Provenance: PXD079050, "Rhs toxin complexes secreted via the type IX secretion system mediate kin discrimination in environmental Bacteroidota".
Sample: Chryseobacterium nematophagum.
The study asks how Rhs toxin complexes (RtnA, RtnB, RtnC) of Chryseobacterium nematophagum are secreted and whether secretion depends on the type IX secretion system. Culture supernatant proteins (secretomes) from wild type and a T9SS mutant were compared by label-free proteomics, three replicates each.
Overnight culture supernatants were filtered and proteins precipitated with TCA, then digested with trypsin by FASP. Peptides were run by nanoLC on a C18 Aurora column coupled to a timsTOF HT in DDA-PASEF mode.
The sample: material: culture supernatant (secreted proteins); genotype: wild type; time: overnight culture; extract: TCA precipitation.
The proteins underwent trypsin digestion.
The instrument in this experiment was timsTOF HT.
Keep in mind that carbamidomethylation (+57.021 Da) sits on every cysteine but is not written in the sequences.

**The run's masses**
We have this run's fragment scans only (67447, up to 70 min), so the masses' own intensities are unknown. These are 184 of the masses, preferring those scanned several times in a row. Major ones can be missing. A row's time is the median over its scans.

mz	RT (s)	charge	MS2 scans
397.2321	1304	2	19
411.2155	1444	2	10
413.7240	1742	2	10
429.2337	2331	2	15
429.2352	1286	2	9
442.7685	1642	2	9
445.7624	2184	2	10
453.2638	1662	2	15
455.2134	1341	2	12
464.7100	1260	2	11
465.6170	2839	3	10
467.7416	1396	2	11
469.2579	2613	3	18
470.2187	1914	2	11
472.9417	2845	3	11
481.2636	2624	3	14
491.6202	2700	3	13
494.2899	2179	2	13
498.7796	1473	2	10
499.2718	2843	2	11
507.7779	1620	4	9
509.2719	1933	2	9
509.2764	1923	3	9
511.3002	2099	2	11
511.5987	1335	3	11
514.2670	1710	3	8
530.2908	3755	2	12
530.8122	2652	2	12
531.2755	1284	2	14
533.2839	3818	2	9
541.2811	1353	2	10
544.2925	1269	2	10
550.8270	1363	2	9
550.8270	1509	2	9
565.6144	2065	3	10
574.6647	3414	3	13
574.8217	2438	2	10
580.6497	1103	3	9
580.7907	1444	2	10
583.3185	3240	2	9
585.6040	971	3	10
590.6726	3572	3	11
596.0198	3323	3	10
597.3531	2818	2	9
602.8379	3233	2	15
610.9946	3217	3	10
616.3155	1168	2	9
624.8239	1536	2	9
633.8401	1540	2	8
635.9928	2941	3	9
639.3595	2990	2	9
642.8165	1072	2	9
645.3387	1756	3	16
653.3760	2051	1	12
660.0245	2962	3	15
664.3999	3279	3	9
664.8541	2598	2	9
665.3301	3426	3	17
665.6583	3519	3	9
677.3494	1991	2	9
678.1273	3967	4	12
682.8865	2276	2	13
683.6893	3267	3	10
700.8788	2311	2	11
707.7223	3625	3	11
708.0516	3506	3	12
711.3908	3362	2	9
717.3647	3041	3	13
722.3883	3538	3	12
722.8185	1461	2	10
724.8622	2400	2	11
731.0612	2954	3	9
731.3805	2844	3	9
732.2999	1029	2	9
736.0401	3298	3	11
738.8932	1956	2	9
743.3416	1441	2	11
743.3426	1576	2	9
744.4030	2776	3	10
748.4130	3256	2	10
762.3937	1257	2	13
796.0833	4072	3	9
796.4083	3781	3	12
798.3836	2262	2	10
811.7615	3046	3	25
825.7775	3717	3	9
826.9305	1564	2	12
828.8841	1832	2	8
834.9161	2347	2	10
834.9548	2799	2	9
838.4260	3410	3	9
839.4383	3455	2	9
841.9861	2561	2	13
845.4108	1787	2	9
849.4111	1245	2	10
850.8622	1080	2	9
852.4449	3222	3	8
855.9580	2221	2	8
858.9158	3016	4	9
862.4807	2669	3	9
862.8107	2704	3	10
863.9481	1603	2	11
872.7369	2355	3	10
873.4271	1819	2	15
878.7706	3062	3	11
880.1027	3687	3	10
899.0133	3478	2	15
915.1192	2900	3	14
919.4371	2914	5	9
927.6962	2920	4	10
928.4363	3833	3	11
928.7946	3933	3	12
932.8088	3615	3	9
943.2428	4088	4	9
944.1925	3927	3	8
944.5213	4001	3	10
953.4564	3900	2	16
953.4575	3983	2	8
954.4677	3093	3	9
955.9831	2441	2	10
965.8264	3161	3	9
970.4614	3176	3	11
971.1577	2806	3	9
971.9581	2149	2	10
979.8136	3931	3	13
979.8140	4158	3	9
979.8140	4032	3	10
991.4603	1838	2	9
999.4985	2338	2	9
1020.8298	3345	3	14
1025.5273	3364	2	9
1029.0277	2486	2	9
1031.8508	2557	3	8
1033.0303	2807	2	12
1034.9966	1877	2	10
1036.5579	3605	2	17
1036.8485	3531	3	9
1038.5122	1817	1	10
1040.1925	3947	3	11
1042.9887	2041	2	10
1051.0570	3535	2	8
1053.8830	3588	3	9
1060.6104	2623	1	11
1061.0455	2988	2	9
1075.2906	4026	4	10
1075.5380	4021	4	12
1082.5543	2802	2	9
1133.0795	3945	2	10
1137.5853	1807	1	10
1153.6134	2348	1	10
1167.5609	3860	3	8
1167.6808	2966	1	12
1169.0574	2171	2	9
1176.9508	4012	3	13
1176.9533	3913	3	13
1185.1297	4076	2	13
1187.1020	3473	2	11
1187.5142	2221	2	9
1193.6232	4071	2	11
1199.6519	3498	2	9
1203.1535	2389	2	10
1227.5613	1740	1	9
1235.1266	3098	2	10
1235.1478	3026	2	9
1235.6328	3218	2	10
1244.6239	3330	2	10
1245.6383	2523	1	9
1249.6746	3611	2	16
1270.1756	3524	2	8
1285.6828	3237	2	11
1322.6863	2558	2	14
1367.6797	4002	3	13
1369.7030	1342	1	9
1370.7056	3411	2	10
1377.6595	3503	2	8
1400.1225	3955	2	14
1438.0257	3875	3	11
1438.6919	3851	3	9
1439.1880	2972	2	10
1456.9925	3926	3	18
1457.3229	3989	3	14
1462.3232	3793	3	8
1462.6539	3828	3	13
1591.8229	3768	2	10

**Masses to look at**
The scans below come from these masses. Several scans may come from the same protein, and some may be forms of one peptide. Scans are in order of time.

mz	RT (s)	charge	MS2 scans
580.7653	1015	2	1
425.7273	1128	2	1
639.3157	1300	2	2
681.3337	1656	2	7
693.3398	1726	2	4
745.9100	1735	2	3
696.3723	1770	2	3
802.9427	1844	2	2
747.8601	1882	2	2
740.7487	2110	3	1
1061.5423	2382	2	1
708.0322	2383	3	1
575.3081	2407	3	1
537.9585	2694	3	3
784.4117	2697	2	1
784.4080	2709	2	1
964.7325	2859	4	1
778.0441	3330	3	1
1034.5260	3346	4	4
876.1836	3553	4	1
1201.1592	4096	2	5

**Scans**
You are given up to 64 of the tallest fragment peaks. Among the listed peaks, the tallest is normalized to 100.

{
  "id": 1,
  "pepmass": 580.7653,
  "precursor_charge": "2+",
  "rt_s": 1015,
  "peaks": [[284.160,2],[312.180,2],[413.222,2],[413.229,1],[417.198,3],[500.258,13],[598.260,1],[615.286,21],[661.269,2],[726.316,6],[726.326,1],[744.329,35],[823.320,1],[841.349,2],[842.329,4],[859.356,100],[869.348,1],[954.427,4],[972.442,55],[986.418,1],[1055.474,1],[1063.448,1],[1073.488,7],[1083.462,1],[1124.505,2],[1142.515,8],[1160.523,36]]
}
Peak identities: none
Match: none found

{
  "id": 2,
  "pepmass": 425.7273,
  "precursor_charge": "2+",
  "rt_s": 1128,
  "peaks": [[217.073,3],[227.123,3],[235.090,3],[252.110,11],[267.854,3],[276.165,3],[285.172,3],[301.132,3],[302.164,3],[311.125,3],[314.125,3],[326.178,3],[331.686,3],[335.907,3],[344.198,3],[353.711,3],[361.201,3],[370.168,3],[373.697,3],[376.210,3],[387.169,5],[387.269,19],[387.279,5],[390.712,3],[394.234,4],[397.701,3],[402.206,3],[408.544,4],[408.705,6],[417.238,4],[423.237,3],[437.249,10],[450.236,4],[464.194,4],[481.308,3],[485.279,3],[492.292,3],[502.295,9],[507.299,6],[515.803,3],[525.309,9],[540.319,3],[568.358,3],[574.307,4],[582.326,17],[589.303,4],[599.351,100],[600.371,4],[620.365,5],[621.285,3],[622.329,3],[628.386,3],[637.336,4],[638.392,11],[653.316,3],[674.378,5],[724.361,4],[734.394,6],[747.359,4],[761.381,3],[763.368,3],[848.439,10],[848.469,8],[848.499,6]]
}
Peak identities: 387.269 y3 +LVR, 502.295 y4 +D, 599.351 y5 +P, 252.110 b2 +NH, 464.194 b4 +PD, 485.279 y4-NH3, 582.326 y5-NH3
Match: NHPDLVR, likely

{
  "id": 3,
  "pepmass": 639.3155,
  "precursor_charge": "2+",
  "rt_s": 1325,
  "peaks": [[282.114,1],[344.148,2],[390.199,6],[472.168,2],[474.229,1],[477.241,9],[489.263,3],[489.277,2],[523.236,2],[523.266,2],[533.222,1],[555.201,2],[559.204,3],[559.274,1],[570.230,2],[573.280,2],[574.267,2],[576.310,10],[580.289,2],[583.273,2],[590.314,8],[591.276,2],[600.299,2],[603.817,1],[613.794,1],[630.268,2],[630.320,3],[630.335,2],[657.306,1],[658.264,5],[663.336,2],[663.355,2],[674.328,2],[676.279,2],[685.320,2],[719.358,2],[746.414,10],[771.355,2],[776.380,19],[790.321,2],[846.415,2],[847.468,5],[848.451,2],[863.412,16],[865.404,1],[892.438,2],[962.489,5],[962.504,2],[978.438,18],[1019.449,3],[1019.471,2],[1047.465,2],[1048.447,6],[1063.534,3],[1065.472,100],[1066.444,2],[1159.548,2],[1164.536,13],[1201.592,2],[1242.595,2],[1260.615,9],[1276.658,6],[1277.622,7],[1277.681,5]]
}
Peak identities: 390.199 y3 +NT(fo)K, 489.263 y4 +V, 590.314 y5 +T, 719.358 y6 +E, 776.380 y7 +G, 863.412 y8 +S, 978.438 y9 +D, 1065.472 y10 +S, 1164.536 y11 +V, 559.274 b6, 1047.465 y10-H2O, 1048.447 y10-NH3, 771.355 b8-H2O, 1277.622 precursor
Match: IVSDSGETVNT(fo)K, very likely

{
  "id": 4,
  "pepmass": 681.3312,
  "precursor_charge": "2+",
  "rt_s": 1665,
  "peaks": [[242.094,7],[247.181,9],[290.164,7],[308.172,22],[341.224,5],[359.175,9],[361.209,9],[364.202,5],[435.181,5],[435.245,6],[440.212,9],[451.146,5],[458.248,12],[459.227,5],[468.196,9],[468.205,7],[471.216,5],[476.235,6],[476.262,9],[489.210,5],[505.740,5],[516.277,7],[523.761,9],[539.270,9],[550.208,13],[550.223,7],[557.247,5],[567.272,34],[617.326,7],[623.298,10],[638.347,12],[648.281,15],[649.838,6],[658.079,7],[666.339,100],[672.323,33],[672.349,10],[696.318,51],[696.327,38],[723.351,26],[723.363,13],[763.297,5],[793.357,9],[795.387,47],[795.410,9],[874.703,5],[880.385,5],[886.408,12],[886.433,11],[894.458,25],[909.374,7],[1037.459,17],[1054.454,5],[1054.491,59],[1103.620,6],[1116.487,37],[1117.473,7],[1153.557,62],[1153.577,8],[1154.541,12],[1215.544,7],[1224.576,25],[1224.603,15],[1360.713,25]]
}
Peak identities: 361.209 y3 +DVK, 476.235 y4 +D, 696.318 y6 +GY, 795.387 y7 +V, 894.458 y8 +V, 1054.491 y9 +C, 1153.557 y10 +V, 1224.603 y11 +A, 308.172 b3 +HAV, 468.205 b4 +C, 567.272 b5 +V, 666.339 b6 +V, 723.363 b7 +G, 886.433 b8 +Y, 1116.487 b10 +DD, 1215.544 b11 +V, 1037.459 y9-NH3, 290.164 b3-H2O, 638.347 a6, 672.323 precursor-H2O^2, 359.175 internal-VCV, 451.146 internal-GYDD
Match: HAVCVVGYDDVK, near certain

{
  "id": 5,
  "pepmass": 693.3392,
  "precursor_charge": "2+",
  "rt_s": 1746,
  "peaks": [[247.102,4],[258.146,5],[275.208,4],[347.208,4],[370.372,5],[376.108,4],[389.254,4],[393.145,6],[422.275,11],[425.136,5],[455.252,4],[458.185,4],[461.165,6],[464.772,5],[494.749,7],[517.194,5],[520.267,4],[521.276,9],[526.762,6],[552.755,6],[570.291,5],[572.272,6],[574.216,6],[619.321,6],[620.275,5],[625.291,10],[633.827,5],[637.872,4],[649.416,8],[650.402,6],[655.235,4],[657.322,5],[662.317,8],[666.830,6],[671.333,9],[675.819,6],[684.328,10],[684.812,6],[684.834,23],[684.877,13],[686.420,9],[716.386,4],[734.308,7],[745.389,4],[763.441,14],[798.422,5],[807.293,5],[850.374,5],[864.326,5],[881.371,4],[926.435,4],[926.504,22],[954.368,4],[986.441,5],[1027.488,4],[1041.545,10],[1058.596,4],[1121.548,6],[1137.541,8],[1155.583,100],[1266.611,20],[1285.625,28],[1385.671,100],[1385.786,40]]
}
Peak identities: 275.208 y2 +KK, 422.275 y3 +F, 763.441 y6 +NNL, 926.504 y7 +Y, 1041.545 y8 +D, 521.276 y8^2, 1155.583 y9 +N, 620.275 b10^2, 455.252 y7-NH3^2, 1266.611 y10-H2O, 684.328 precursor-H2O^2, 684.834 precursor-NH3^2, 1385.671 precursor, 389.254 internal-LFK
Match: TENDYNNLFKK, near certain

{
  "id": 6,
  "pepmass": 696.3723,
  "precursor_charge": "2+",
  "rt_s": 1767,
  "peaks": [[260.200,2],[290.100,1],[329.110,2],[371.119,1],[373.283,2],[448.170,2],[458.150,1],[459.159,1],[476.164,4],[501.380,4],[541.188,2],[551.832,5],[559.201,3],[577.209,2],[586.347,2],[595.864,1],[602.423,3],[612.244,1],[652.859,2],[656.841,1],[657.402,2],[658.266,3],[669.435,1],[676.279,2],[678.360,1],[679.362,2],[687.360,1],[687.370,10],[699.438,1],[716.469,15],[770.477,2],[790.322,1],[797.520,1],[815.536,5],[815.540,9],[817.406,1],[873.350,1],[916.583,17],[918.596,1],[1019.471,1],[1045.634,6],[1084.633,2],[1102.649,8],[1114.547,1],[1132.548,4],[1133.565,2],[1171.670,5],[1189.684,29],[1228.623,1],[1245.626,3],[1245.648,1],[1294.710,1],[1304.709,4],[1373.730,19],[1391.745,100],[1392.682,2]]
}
Peak identities: 260.200 y2 +LK, 373.283 y3 +I, 501.380 y4 +K, 602.423 y5 +T, 716.469 y6 +N, 815.536 y7 +V, 916.583 y8 +T, 1045.634 y9 +E, 1102.649 y10 +G, 551.832 y10^2, 1189.684 y11 +S, 1304.709 y12 +D, 652.859 y12^2, 290.100 b3 +SDS, 476.164 b5 +GE, 577.209 b6 +T, 676.279 b7 +V, 790.322 b8 +N, 1019.471 b10 +TK, 1132.548 b11 +I, 1245.626 b12 +L, 699.438 y6-NH3, 797.520 y7-H2O, 1084.633 y10-H2O, 1171.670 y11-H2O, 586.347 y11-H2O^2, 329.110 b4-H2O, 458.150 b5-H2O, 559.201 b6-H2O, 658.266 b7-H2O, 873.350 b9-H2O, 1114.547 b11-H2O, 1228.623 b12-NH3, 448.170 a5, 687.370 precursor-H2O^2, 1391.745 precursor
Match: SDSGETVNTKILK, near certain

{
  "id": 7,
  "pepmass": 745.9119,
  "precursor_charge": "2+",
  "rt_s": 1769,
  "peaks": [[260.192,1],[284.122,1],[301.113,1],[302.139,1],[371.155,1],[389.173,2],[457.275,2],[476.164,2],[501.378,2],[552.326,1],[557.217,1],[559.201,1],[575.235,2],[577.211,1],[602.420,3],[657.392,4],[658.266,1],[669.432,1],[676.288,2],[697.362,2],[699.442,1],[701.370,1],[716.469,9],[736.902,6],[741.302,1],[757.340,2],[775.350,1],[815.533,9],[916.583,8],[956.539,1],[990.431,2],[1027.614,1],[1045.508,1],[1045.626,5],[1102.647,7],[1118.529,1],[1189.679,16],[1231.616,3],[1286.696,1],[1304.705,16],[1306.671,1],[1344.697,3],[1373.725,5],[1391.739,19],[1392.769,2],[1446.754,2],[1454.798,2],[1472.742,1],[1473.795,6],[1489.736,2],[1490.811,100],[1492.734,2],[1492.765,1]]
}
Compared with scan 6, this peptide measures about 99.08 Da heavier. Recurring here: that scan's y5, y6, y7, y8, y9, y10, y11 and y12. Moved by the same mass: that scan's b3 to 389.173 (b4 here), b5 to 575.235 (b6 here), b6 to 676.288 (b7 here), b7 to 775.350 (b8 here), b10 to 1118.529 (b11 here).
Peak identities: 260.192 y2 +LK, 501.378 y4 +KI, 602.420 y5 +T, 716.469 y6 +N, 815.533 y7 +V, 916.583 y8 +T, 1045.626 y9 +E, 1102.647 y10 +G, 1189.679 y11 +S, 1304.705 y12 +D, 1391.739 y13 +S, 302.139 b3 +VSD, 389.173 b4 +S, 575.235 b6 +GE, 676.288 b7 +T, 775.350 b8 +V, 990.431 b10 +NT, 1118.529 b11 +K, 1231.616 b12 +I, 1344.697 b13 +L, 699.442 y6-NH3, 1027.614 y9-H2O, 1286.696 y12-H2O, 1373.725 y13-H2O, 284.122 b3-H2O, 371.155 b4-H2O, 557.217 b6-H2O, 658.266 b7-H2O, 757.340 b8-H2O, 736.902 precursor-H2O^2, 1490.811 precursor, 457.275 internal-NTKI
Match: VSDSGETVNTKILK, near certain

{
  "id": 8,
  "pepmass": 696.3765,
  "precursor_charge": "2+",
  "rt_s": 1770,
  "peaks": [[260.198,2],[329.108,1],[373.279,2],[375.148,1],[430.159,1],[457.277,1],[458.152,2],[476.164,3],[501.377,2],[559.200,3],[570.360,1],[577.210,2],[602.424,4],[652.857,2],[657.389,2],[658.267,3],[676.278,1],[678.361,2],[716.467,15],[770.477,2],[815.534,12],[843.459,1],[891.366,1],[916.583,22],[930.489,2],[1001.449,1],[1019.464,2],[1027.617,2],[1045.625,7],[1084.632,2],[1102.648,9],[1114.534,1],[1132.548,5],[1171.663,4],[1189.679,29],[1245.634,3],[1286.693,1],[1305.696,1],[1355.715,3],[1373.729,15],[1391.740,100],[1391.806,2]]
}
The same precursor as scan 6 and at about the same time. Recurring here: scan 6's y5, y6, y7, y8, y9, y10, y11 and y12^2.
Peak identities: 260.198 y2 +LK, 373.279 y3 +I, 501.377 y4 +K, 602.424 y5 +T, 716.467 y6 +N, 815.534 y7 +V, 916.583 y8 +T, 1045.625 y9 +E, 1102.648 y10 +G, 1189.679 y11 +S, 652.857 y12^2 +D, 476.164 b5, 577.210 b6 +T, 676.278 b7 +V, 891.366 b9 +NT, 1019.464 b10 +K, 1132.548 b11 +I, 1245.634 b12 +L, 1027.617 y9-H2O, 1084.632 y10-H2O, 1171.663 y11-H2O, 1286.693 y12-H2O, 329.108 b4-H2O, 458.152 b5-H2O, 559.200 b6-H2O, 658.267 b7-H2O, 1001.449 b10-H2O, 1114.534 b11-H2O, 1391.740 precursor, 375.148 internal-SGET, 457.277 internal-NTKI
Match: SDSGETVNTKILK, near certain

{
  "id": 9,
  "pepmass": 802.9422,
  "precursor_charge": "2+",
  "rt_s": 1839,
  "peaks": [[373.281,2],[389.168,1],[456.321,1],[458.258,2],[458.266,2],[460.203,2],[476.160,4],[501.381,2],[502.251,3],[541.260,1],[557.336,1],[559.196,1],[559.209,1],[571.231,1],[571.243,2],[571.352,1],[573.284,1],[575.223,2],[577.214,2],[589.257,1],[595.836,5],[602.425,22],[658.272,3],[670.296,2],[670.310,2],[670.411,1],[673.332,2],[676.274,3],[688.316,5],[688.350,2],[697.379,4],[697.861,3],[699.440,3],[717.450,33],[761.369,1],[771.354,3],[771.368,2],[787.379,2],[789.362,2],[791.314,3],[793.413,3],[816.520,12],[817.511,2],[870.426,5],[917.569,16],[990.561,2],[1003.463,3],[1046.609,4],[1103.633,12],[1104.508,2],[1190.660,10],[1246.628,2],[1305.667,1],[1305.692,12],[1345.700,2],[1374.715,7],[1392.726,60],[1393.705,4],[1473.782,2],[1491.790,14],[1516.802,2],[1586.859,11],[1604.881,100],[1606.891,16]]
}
Relative to scan 7, the neutral mass is about 114.06 Da heavier. Recurring here: that scan's y4 and y5. Moved by the same mass: that scan's b10 to 1104.508 (b11 here), b12 to 1345.700 (b13 here).
Peak identities: 373.281 y3 +ILK, 501.381 y4 +K, 602.425 y5 +T, 717.450 y6 +N(deam), 816.520 y7 +V, 917.569 y8 +T, 1046.609 y9 +E, 1103.633 y10 +G, 1190.660 y11 +S, 595.836 y11^2, 1305.692 y12 +D, 1392.726 y13 +S, 1491.790 y14 +V, 502.251 b5, 688.316 b7 +GE, 789.362 b8 +T, 1003.463 b10 +VN(deam), 1104.508 b11 +T, 1345.700 b13 +KI, 699.440 y6-H2O, 1374.715 y13-H2O, 688.350 y13-NH3^2, 1473.782 y14-H2O, 541.260 b6-H2O, 670.310 b7-H2O, 771.354 b8-H2O, 870.426 b9-H2O, 761.369 a8, 1604.881 precursor, 389.168 internal-VSDS, 456.321 internal-TKIL
Match: IVSDSGETVN(deam)TKILK, near certain

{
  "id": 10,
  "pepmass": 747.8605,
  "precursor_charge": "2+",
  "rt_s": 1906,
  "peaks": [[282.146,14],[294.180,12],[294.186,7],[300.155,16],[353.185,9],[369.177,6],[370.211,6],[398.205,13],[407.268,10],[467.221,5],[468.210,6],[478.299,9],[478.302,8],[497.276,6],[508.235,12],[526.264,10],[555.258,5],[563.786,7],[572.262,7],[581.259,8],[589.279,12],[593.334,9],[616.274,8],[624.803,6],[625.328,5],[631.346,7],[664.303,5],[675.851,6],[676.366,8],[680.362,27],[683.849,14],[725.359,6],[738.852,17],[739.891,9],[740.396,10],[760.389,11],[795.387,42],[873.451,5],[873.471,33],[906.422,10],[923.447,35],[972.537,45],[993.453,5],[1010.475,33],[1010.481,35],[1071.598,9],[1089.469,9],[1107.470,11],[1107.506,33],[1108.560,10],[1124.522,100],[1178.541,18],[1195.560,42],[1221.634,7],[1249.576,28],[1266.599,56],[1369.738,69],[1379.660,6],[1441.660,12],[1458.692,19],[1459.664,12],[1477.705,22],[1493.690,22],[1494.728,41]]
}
Peak identities: none
Match: not identified
Several fragments fit a peptide of similar m/z: QVAANSQDSDALFK [z=2] - 294.180 y2, 370.211 b4, 407.268 y3, 478.302 y4, 680.362 y6, 795.387 y7, 923.447 y8, 1010.481 y9, 1124.522 y10, 1195.560 y11, 1266.599 y12

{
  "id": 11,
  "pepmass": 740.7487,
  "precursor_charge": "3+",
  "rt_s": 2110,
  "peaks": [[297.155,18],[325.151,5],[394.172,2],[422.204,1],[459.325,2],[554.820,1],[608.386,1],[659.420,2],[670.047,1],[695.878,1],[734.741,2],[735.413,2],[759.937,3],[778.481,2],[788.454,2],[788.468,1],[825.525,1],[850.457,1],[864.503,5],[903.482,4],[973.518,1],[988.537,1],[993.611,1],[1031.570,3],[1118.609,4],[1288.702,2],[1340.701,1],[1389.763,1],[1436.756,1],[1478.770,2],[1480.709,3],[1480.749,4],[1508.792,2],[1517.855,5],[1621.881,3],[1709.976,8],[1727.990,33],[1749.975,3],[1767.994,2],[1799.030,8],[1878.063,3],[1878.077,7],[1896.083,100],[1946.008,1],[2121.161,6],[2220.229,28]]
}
Peak identities: none
Match: unassigned

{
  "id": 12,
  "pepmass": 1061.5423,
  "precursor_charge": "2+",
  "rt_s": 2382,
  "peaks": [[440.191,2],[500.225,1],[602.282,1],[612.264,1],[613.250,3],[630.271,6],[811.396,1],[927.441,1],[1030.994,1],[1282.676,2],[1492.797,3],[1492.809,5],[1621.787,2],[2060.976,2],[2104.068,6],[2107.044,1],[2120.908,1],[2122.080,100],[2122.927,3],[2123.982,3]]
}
Peak identities: 1282.676 y12, 1492.809 y14 +PI, 630.271 b6, 927.441 b9 +PIS, 612.264 b6-H2O, 613.250 b6-NH3, 602.282 a6, 2122.080 precursor
Match: EGESNIPISPTQINLASSHK, toss-up

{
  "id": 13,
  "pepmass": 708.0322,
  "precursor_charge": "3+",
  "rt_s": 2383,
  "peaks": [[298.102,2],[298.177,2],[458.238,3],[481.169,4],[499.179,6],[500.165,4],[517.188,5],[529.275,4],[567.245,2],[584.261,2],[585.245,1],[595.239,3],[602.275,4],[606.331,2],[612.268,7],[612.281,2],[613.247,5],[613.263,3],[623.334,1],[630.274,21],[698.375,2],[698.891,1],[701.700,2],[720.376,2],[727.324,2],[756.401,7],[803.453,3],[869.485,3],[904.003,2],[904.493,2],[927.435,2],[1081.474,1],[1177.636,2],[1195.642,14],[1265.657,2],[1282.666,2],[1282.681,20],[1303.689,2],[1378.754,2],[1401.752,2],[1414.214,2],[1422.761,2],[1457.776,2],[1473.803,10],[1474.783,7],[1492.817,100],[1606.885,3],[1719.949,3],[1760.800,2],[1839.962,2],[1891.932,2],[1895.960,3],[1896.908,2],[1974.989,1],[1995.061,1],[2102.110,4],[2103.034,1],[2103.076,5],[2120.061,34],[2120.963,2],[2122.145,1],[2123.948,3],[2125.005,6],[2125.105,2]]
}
Peak identities: 458.238 y4, 529.275 y5 +A, 756.401 y7 +NL, 869.485 y8 +I, 1195.642 y11 +PTQ, 1282.681 y12 +S, 698.375 y13^2 +I, 1492.817 y14 +P, 803.453 y15^2 +I, 1719.949 y16 +N, 904.003 y17^2 +S, 517.188 b5, 630.274 b6 +I, 727.324 b7 +P, 927.435 b9 +IS, 1177.636 y11-H2O, 1265.657 y12-NH3, 1378.754 y13-NH3, 1474.783 y14-H2O, 298.102 b3-H2O, 499.179 b5-H2O, 500.165 b5-NH3, 612.268 b6-H2O, 613.247 b6-NH3, 602.275 a6, 298.177 internal-PIS
Match: EGESNIPISPTQINLASSHK, near certain

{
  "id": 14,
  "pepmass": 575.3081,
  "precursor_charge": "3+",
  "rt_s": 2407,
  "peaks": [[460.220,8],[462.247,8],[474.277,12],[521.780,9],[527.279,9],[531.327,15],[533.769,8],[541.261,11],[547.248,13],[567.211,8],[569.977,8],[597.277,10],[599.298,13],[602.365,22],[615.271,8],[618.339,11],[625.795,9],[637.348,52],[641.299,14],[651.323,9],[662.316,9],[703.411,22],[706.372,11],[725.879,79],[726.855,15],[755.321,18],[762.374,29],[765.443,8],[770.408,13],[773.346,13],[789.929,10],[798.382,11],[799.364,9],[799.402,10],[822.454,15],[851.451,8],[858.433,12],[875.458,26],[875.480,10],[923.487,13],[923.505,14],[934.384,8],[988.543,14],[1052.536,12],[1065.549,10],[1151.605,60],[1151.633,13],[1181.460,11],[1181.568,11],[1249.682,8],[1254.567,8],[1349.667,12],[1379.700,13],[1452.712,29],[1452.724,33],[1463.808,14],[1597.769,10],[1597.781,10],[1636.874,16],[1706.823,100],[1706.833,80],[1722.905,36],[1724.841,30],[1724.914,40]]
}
Peak identities: 531.327 y4, 602.365 y5 +A, 703.411 y6 +T, 923.487 y8 +GY, 462.247 y8^2, 1052.536 y9 +E, 1151.605 y10 +V, 706.372 y12^2 +FL, 770.408 y14^2 +GA, 1636.874 y15 +P, 460.220 b5, 858.433 b9
Match: SPGAFLVEGYTAEVKR, near certain
Further peaks fit a co-eluting peptide: FKAEVYILSKEEGGR [z=3] - 547.248 y5, 762.374 y7, 875.458 y8, 988.543 y9

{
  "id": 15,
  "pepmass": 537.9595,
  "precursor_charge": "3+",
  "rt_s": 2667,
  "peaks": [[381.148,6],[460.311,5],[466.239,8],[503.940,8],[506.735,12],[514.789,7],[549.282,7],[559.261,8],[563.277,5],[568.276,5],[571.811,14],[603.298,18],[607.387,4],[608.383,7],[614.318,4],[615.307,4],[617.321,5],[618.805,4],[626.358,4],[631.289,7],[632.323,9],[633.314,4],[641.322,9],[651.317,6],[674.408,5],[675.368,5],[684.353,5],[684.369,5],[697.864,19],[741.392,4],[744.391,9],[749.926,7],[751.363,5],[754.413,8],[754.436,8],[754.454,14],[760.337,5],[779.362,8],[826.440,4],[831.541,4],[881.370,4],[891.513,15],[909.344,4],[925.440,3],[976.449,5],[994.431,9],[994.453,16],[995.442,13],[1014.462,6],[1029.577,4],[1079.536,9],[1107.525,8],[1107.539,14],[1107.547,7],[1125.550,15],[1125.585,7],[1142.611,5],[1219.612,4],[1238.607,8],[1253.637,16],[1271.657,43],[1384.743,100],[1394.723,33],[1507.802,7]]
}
Peak identities: 460.311 y4, 607.387 y5 +F, 754.454 y6 +F, 891.513 y7 +H, 514.789 y8^2 +H, 1142.611 y9 +N, 571.811 y9^2, 1271.657 y10 +E, 1384.743 y11 +L, 1125.585 y9-NH3, 1253.637 y10-H2O, 568.276 b9-NH3^2
Match: NILENHHFFSLIK, near certain

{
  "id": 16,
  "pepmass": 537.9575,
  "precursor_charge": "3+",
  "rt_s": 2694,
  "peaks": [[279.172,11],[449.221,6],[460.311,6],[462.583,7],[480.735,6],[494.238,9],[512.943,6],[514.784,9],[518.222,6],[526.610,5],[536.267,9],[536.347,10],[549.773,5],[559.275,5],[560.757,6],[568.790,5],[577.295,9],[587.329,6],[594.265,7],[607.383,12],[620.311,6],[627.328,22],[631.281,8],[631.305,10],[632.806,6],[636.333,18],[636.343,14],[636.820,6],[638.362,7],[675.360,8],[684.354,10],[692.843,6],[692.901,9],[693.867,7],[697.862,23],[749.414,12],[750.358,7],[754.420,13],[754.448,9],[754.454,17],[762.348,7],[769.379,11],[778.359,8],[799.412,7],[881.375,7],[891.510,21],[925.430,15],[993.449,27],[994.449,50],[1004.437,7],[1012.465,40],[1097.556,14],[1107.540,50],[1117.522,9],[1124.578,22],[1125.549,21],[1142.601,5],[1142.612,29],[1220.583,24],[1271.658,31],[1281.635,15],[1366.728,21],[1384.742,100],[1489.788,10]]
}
The same precursor as scan 15 and at about the same time. Shared peaks include scan 15's y4, y5, y6, y7, y8^2, y9, y10 and y11.
Peak identities: 460.311 y4, 607.383 y5 +F, 754.448 y6 +F, 891.510 y7 +H, 514.784 y8^2 +H, 1142.612 y9 +N, 1271.658 y10 +E, 636.333 y10^2, 1384.742 y11 +L, 749.414 y12^2 +I, 620.311 b10^2, 627.328 y10-H2O^2, 1366.728 y11-H2O, 684.354 y11-NH3^2, 494.238 b8-H2O^2
Match: NILENHHFFSLIK, near certain

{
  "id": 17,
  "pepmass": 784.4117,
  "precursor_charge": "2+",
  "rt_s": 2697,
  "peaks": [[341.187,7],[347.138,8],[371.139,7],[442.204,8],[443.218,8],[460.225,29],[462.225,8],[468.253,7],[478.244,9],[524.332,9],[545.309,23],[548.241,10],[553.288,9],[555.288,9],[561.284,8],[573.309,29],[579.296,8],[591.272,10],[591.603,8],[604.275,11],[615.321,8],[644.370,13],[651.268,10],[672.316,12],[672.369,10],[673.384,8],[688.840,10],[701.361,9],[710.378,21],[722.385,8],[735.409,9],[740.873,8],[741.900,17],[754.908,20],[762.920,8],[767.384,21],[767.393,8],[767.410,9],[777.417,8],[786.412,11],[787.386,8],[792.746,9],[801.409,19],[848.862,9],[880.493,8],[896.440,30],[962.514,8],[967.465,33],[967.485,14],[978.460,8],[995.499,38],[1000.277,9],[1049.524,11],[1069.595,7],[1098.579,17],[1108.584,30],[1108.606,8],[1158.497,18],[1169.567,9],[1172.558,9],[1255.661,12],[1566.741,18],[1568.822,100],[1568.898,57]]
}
Against scan 14, this peptide measures about 156.09 Da lighter. Recurring here: scan 14's b5. Shifted by that mass: scan 14's y8 to 767.393 (y7 here), y9 to 896.440 (y8 here), y10 to 995.499 (y9 here).
Peak identities: 710.378 y6, 767.393 y7 +G, 896.440 y8 +E, 995.499 y9 +V, 1108.584 y10 +L, 1255.661 y11 +F, 740.873 y14^2 +PGA, 460.225 b5, 573.309 b6 +L, 672.369 b7 +V, 801.409 b8 +E, 978.460 y9-NH3, 442.204 b5-H2O, 555.288 b6-H2O, 545.309 a6
Match: SPGAFLVEGYTAEVK, near certain

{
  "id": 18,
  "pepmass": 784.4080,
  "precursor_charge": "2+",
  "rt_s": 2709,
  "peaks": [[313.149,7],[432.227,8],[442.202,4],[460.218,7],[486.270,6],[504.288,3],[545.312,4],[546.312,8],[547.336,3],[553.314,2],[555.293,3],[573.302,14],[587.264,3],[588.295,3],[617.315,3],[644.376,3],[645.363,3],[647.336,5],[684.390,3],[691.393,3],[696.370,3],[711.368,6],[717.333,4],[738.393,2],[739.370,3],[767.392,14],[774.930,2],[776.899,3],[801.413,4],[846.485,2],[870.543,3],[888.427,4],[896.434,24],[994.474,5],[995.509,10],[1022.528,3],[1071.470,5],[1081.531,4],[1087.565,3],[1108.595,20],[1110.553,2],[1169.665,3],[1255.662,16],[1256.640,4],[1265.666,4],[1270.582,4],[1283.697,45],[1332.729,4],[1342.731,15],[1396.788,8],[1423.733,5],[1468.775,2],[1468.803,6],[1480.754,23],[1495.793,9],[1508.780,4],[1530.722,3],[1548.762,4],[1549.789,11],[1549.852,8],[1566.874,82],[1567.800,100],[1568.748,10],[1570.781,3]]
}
Same precursor as scan 17 and at about the same time. The peaks in common include scan 17's b5, b6, b8, y7, y8, y9, y10 and y11.
Peak identities: 767.392 y7, 896.434 y8 +E, 995.509 y9 +V, 1108.595 y10 +L, 1255.662 y11 +F, 1480.754 y14 +PGA, 313.149 b4, 460.218 b5 +F, 573.302 b6 +L, 801.413 b8 +VE, 442.202 b5-H2O, 555.293 b6-H2O, 432.227 a5, 1567.800 precursor, 486.270 internal-PGAFL
Match: SPGAFLVEGYTAEVK, very likely

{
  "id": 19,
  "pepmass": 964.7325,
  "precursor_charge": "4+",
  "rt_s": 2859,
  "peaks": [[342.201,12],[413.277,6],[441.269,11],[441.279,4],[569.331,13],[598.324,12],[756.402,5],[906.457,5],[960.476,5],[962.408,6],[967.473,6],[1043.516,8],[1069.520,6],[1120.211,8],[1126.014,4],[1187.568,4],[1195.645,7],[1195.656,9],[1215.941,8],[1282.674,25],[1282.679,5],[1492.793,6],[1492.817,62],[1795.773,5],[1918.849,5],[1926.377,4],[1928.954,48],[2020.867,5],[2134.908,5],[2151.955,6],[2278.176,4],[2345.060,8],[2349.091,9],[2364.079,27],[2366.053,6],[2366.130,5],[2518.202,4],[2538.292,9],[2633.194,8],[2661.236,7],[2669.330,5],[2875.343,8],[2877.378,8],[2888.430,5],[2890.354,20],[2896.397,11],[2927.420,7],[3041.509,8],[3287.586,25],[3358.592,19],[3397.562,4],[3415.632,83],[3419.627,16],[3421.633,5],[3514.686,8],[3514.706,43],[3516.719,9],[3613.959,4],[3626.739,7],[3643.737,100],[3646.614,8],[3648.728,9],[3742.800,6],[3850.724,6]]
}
Relative to scan 13, this peptide measures about 1733.83 Da heavier. Shared peaks include that scan's y7, y11, y12 and y14. Moved by the same mass: scan 13's b6 to 2364.079 (b21 here), b9 to 2661.236 (b24 here).
Peak identities: 756.402 y7, 1195.645 y11, 598.324 y11^2, 1282.674 y12 +S, 1492.817 y14 +PI, 2278.176 y21, 2538.292 y23 +PY, 2669.330 y24 +M, 2927.420 y26 +EE, 3287.586 y29 +CSI, 3358.592 y30 +A, 1120.211 y30^3, 3415.632 y31 +G, 3514.686 y32 +V, 3643.737 y33 +E, 3742.800 y34 +V, 342.201 b3 +LVE, 441.269 b4 +V, 569.331 b6 +GA, 1187.568 b11, 1126.014 b20^2, 2364.079 b21 +I, 2661.236 b24 +PIS, 3397.562 y31-H2O, 3626.739 y33-NH3, 413.277 a4, 960.476 precursor-NH3^4
Match: LVEVGACSIEEMPYREGESNIPISPTQINLASSHK, very likely

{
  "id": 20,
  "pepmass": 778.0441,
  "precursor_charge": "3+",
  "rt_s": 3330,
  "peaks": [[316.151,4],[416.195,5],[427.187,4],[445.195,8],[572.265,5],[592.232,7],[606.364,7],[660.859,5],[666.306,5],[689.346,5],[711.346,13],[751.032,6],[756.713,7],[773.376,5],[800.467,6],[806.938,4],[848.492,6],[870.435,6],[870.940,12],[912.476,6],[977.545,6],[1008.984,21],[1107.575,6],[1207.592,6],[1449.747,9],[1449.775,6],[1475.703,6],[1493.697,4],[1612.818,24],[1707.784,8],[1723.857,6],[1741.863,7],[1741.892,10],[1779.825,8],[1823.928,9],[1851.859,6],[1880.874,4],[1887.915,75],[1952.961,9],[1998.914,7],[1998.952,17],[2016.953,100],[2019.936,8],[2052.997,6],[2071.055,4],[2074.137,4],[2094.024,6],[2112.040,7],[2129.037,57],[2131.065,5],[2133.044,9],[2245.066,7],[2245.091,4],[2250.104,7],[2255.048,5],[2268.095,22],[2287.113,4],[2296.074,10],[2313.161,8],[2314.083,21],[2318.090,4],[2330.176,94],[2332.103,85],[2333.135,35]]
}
Peak identities: none
Match: unknown

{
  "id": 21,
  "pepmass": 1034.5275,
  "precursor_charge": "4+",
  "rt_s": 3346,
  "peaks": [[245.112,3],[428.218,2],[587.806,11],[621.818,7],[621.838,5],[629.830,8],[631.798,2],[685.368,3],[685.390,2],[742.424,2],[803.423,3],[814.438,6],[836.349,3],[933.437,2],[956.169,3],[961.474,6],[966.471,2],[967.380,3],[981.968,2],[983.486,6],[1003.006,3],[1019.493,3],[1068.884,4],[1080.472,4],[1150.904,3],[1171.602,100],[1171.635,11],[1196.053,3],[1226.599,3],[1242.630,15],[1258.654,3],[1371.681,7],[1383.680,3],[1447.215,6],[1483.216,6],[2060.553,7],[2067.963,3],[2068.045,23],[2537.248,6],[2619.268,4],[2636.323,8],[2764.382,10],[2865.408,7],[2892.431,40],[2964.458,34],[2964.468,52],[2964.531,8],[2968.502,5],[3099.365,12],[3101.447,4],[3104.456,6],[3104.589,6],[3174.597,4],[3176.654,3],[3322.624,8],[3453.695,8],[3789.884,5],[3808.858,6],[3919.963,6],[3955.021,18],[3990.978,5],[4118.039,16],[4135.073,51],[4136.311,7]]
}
Peak identities: none
Match: unassigned
Several fragments fit a peptide of similar m/z: FSDNENLIIKFPDAEGNIKNYIVQEAPIM(ox)EPELQAK [z=4] - 685.390 y6, 933.437 b8, 1171.602 y10, 1371.681 y12, 2892.431 b25

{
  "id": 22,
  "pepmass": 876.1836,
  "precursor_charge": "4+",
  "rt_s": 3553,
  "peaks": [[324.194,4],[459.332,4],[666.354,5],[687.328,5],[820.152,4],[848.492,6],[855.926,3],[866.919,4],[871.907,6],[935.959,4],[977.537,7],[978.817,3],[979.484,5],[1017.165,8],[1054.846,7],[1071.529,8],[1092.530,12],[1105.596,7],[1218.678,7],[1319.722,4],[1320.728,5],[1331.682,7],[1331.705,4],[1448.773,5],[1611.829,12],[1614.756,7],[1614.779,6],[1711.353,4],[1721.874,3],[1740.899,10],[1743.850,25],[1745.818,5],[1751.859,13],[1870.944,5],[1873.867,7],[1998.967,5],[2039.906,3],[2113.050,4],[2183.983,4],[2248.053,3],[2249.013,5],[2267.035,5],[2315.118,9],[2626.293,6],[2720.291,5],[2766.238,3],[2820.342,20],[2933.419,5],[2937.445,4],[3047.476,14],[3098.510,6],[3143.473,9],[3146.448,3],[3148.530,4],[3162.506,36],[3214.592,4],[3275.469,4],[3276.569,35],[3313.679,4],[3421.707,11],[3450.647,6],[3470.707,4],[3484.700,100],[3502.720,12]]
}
Peak identities: none
Match: unassigned
Several fragments fit a peptide of similar m/z: QVLDNLTM(ox)EKSDLEMQYETLQEELM(ox)ALKK [z=4] - 459.332 y4, 848.492 y7, 977.537 y8, 1105.596 y9, 1218.678 y10, 1319.722 y11, 1448.773 y12, 1611.829 y13, 2113.050 y17, 2183.983 b18, 2315.118 y19, 2820.342 y23, 2933.419 y24, 3047.476 y25, 3162.506 y26

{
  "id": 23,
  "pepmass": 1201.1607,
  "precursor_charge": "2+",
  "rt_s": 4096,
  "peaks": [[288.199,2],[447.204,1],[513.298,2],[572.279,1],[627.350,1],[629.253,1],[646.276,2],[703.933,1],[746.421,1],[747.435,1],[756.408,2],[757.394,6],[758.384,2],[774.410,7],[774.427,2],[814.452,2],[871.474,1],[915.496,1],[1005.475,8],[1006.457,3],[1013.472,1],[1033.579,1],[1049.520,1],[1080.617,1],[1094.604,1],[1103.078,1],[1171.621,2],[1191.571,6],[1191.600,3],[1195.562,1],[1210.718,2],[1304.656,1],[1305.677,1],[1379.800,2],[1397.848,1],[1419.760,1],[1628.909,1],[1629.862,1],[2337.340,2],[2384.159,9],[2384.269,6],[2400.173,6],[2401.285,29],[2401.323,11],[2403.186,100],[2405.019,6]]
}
Peak identities: 1005.475 y9, 1191.571 y11 +SV, 1304.656 y12 +I, 814.452 y15^2 +PII, 513.298 b5, 627.350 b6 +N, 774.410 b7 +F, 871.474 b8 +P, 1210.718 b11 +III, 756.408 b7-H2O, 757.394 b7-NH3, 1080.617 b10-NH3, 1379.800 b13-NH3, 746.421 a7, 2401.285 precursor
Match: TLLANNFPIIISVPTMLDPM(ox)GK, toss-up / TLLANNFPIIISVPTM(ox)LDPMGK, toss-up

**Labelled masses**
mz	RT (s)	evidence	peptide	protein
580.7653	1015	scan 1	not assigned	-
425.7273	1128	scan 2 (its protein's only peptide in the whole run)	NHPDLVR (uncertain)	sufB, if the peptide is right (rests on one peptide)
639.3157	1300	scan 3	IVSDSGETVNT(fo)K	T9SS C-terminal target domain-containing protein (A0A3M7LCL1)
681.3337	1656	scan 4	HAVCVVGYDDVK	Peptidase C1A papain C-terminal domain-containing protein (A0A3M7LAY4)
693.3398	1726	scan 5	TENDYNNLFKK	Tetratricopeptide repeat protein (A0A3M7LE56)
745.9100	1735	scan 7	VSDSGETVNTKILK	T9SS C-terminal target domain-containing protein (A0A3M7LCL1)
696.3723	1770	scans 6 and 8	SDSGETVNTKILK	T9SS C-terminal target domain-containing protein (A0A3M7LCL1)
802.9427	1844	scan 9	IVSDSGETVN(deam)TKILK	T9SS C-terminal target domain-containing protein (A0A3M7LCL1)
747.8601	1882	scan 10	not assigned	-
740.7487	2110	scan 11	not assigned	-
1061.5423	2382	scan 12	EGESNIPISPTQINLASSHK (uncertain)	Peptidase C1A papain C-terminal domain-containing protein (A0A3M7LAY4), if the peptide is right
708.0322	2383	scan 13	EGESNIPISPTQINLASSHK	Peptidase C1A papain C-terminal domain-containing protein (A0A3M7LAY4)
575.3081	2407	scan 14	SPGAFLVEGYTAEVKR	Peptidase C1A papain C-terminal domain-containing protein (A0A3M7LAY4)
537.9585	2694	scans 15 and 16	NILENHHFFSLIK	Histidine kinase (A0A3M7LBM3)
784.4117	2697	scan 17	SPGAFLVEGYTAEVK	Peptidase C1A papain C-terminal domain-containing protein (A0A3M7LAY4)
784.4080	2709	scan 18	SPGAFLVEGYTAEVK	Peptidase C1A papain C-terminal domain-containing protein (A0A3M7LAY4)
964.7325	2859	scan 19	LVEVGACSIEEMPYREGESNIPISPTQINLASSHK	Peptidase C1A papain C-terminal domain-containing protein (A0A3M7LAY4)
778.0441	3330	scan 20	not assigned	-
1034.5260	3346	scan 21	not assigned	-
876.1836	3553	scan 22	not assigned	-
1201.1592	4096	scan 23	TLLANNFPIIISVPTMLDPM(ox)GK (site uncertain)	Peptidase C1A papain C-terminal domain-containing protein (A0A3M7LAY4)

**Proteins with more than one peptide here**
- Scans 3, 6, 7, 8 and 9: 4 peptides of T9SS C-terminal target domain-containing protein (D1632_04700, A0A3M7LCL1). These scans cover residues 639-653 of its 653 residues.
- Scans 4, 13, 14, 17, 18, 19 and 23: 6 peptides of Peptidase C1A papain C-terminal domain-containing protein (D1632_06025, A0A3M7LAY4). These scans cover residues 133-167, 184-205, 227-238 and 271-286 of its 292 residues. Scan 12 may belong here too.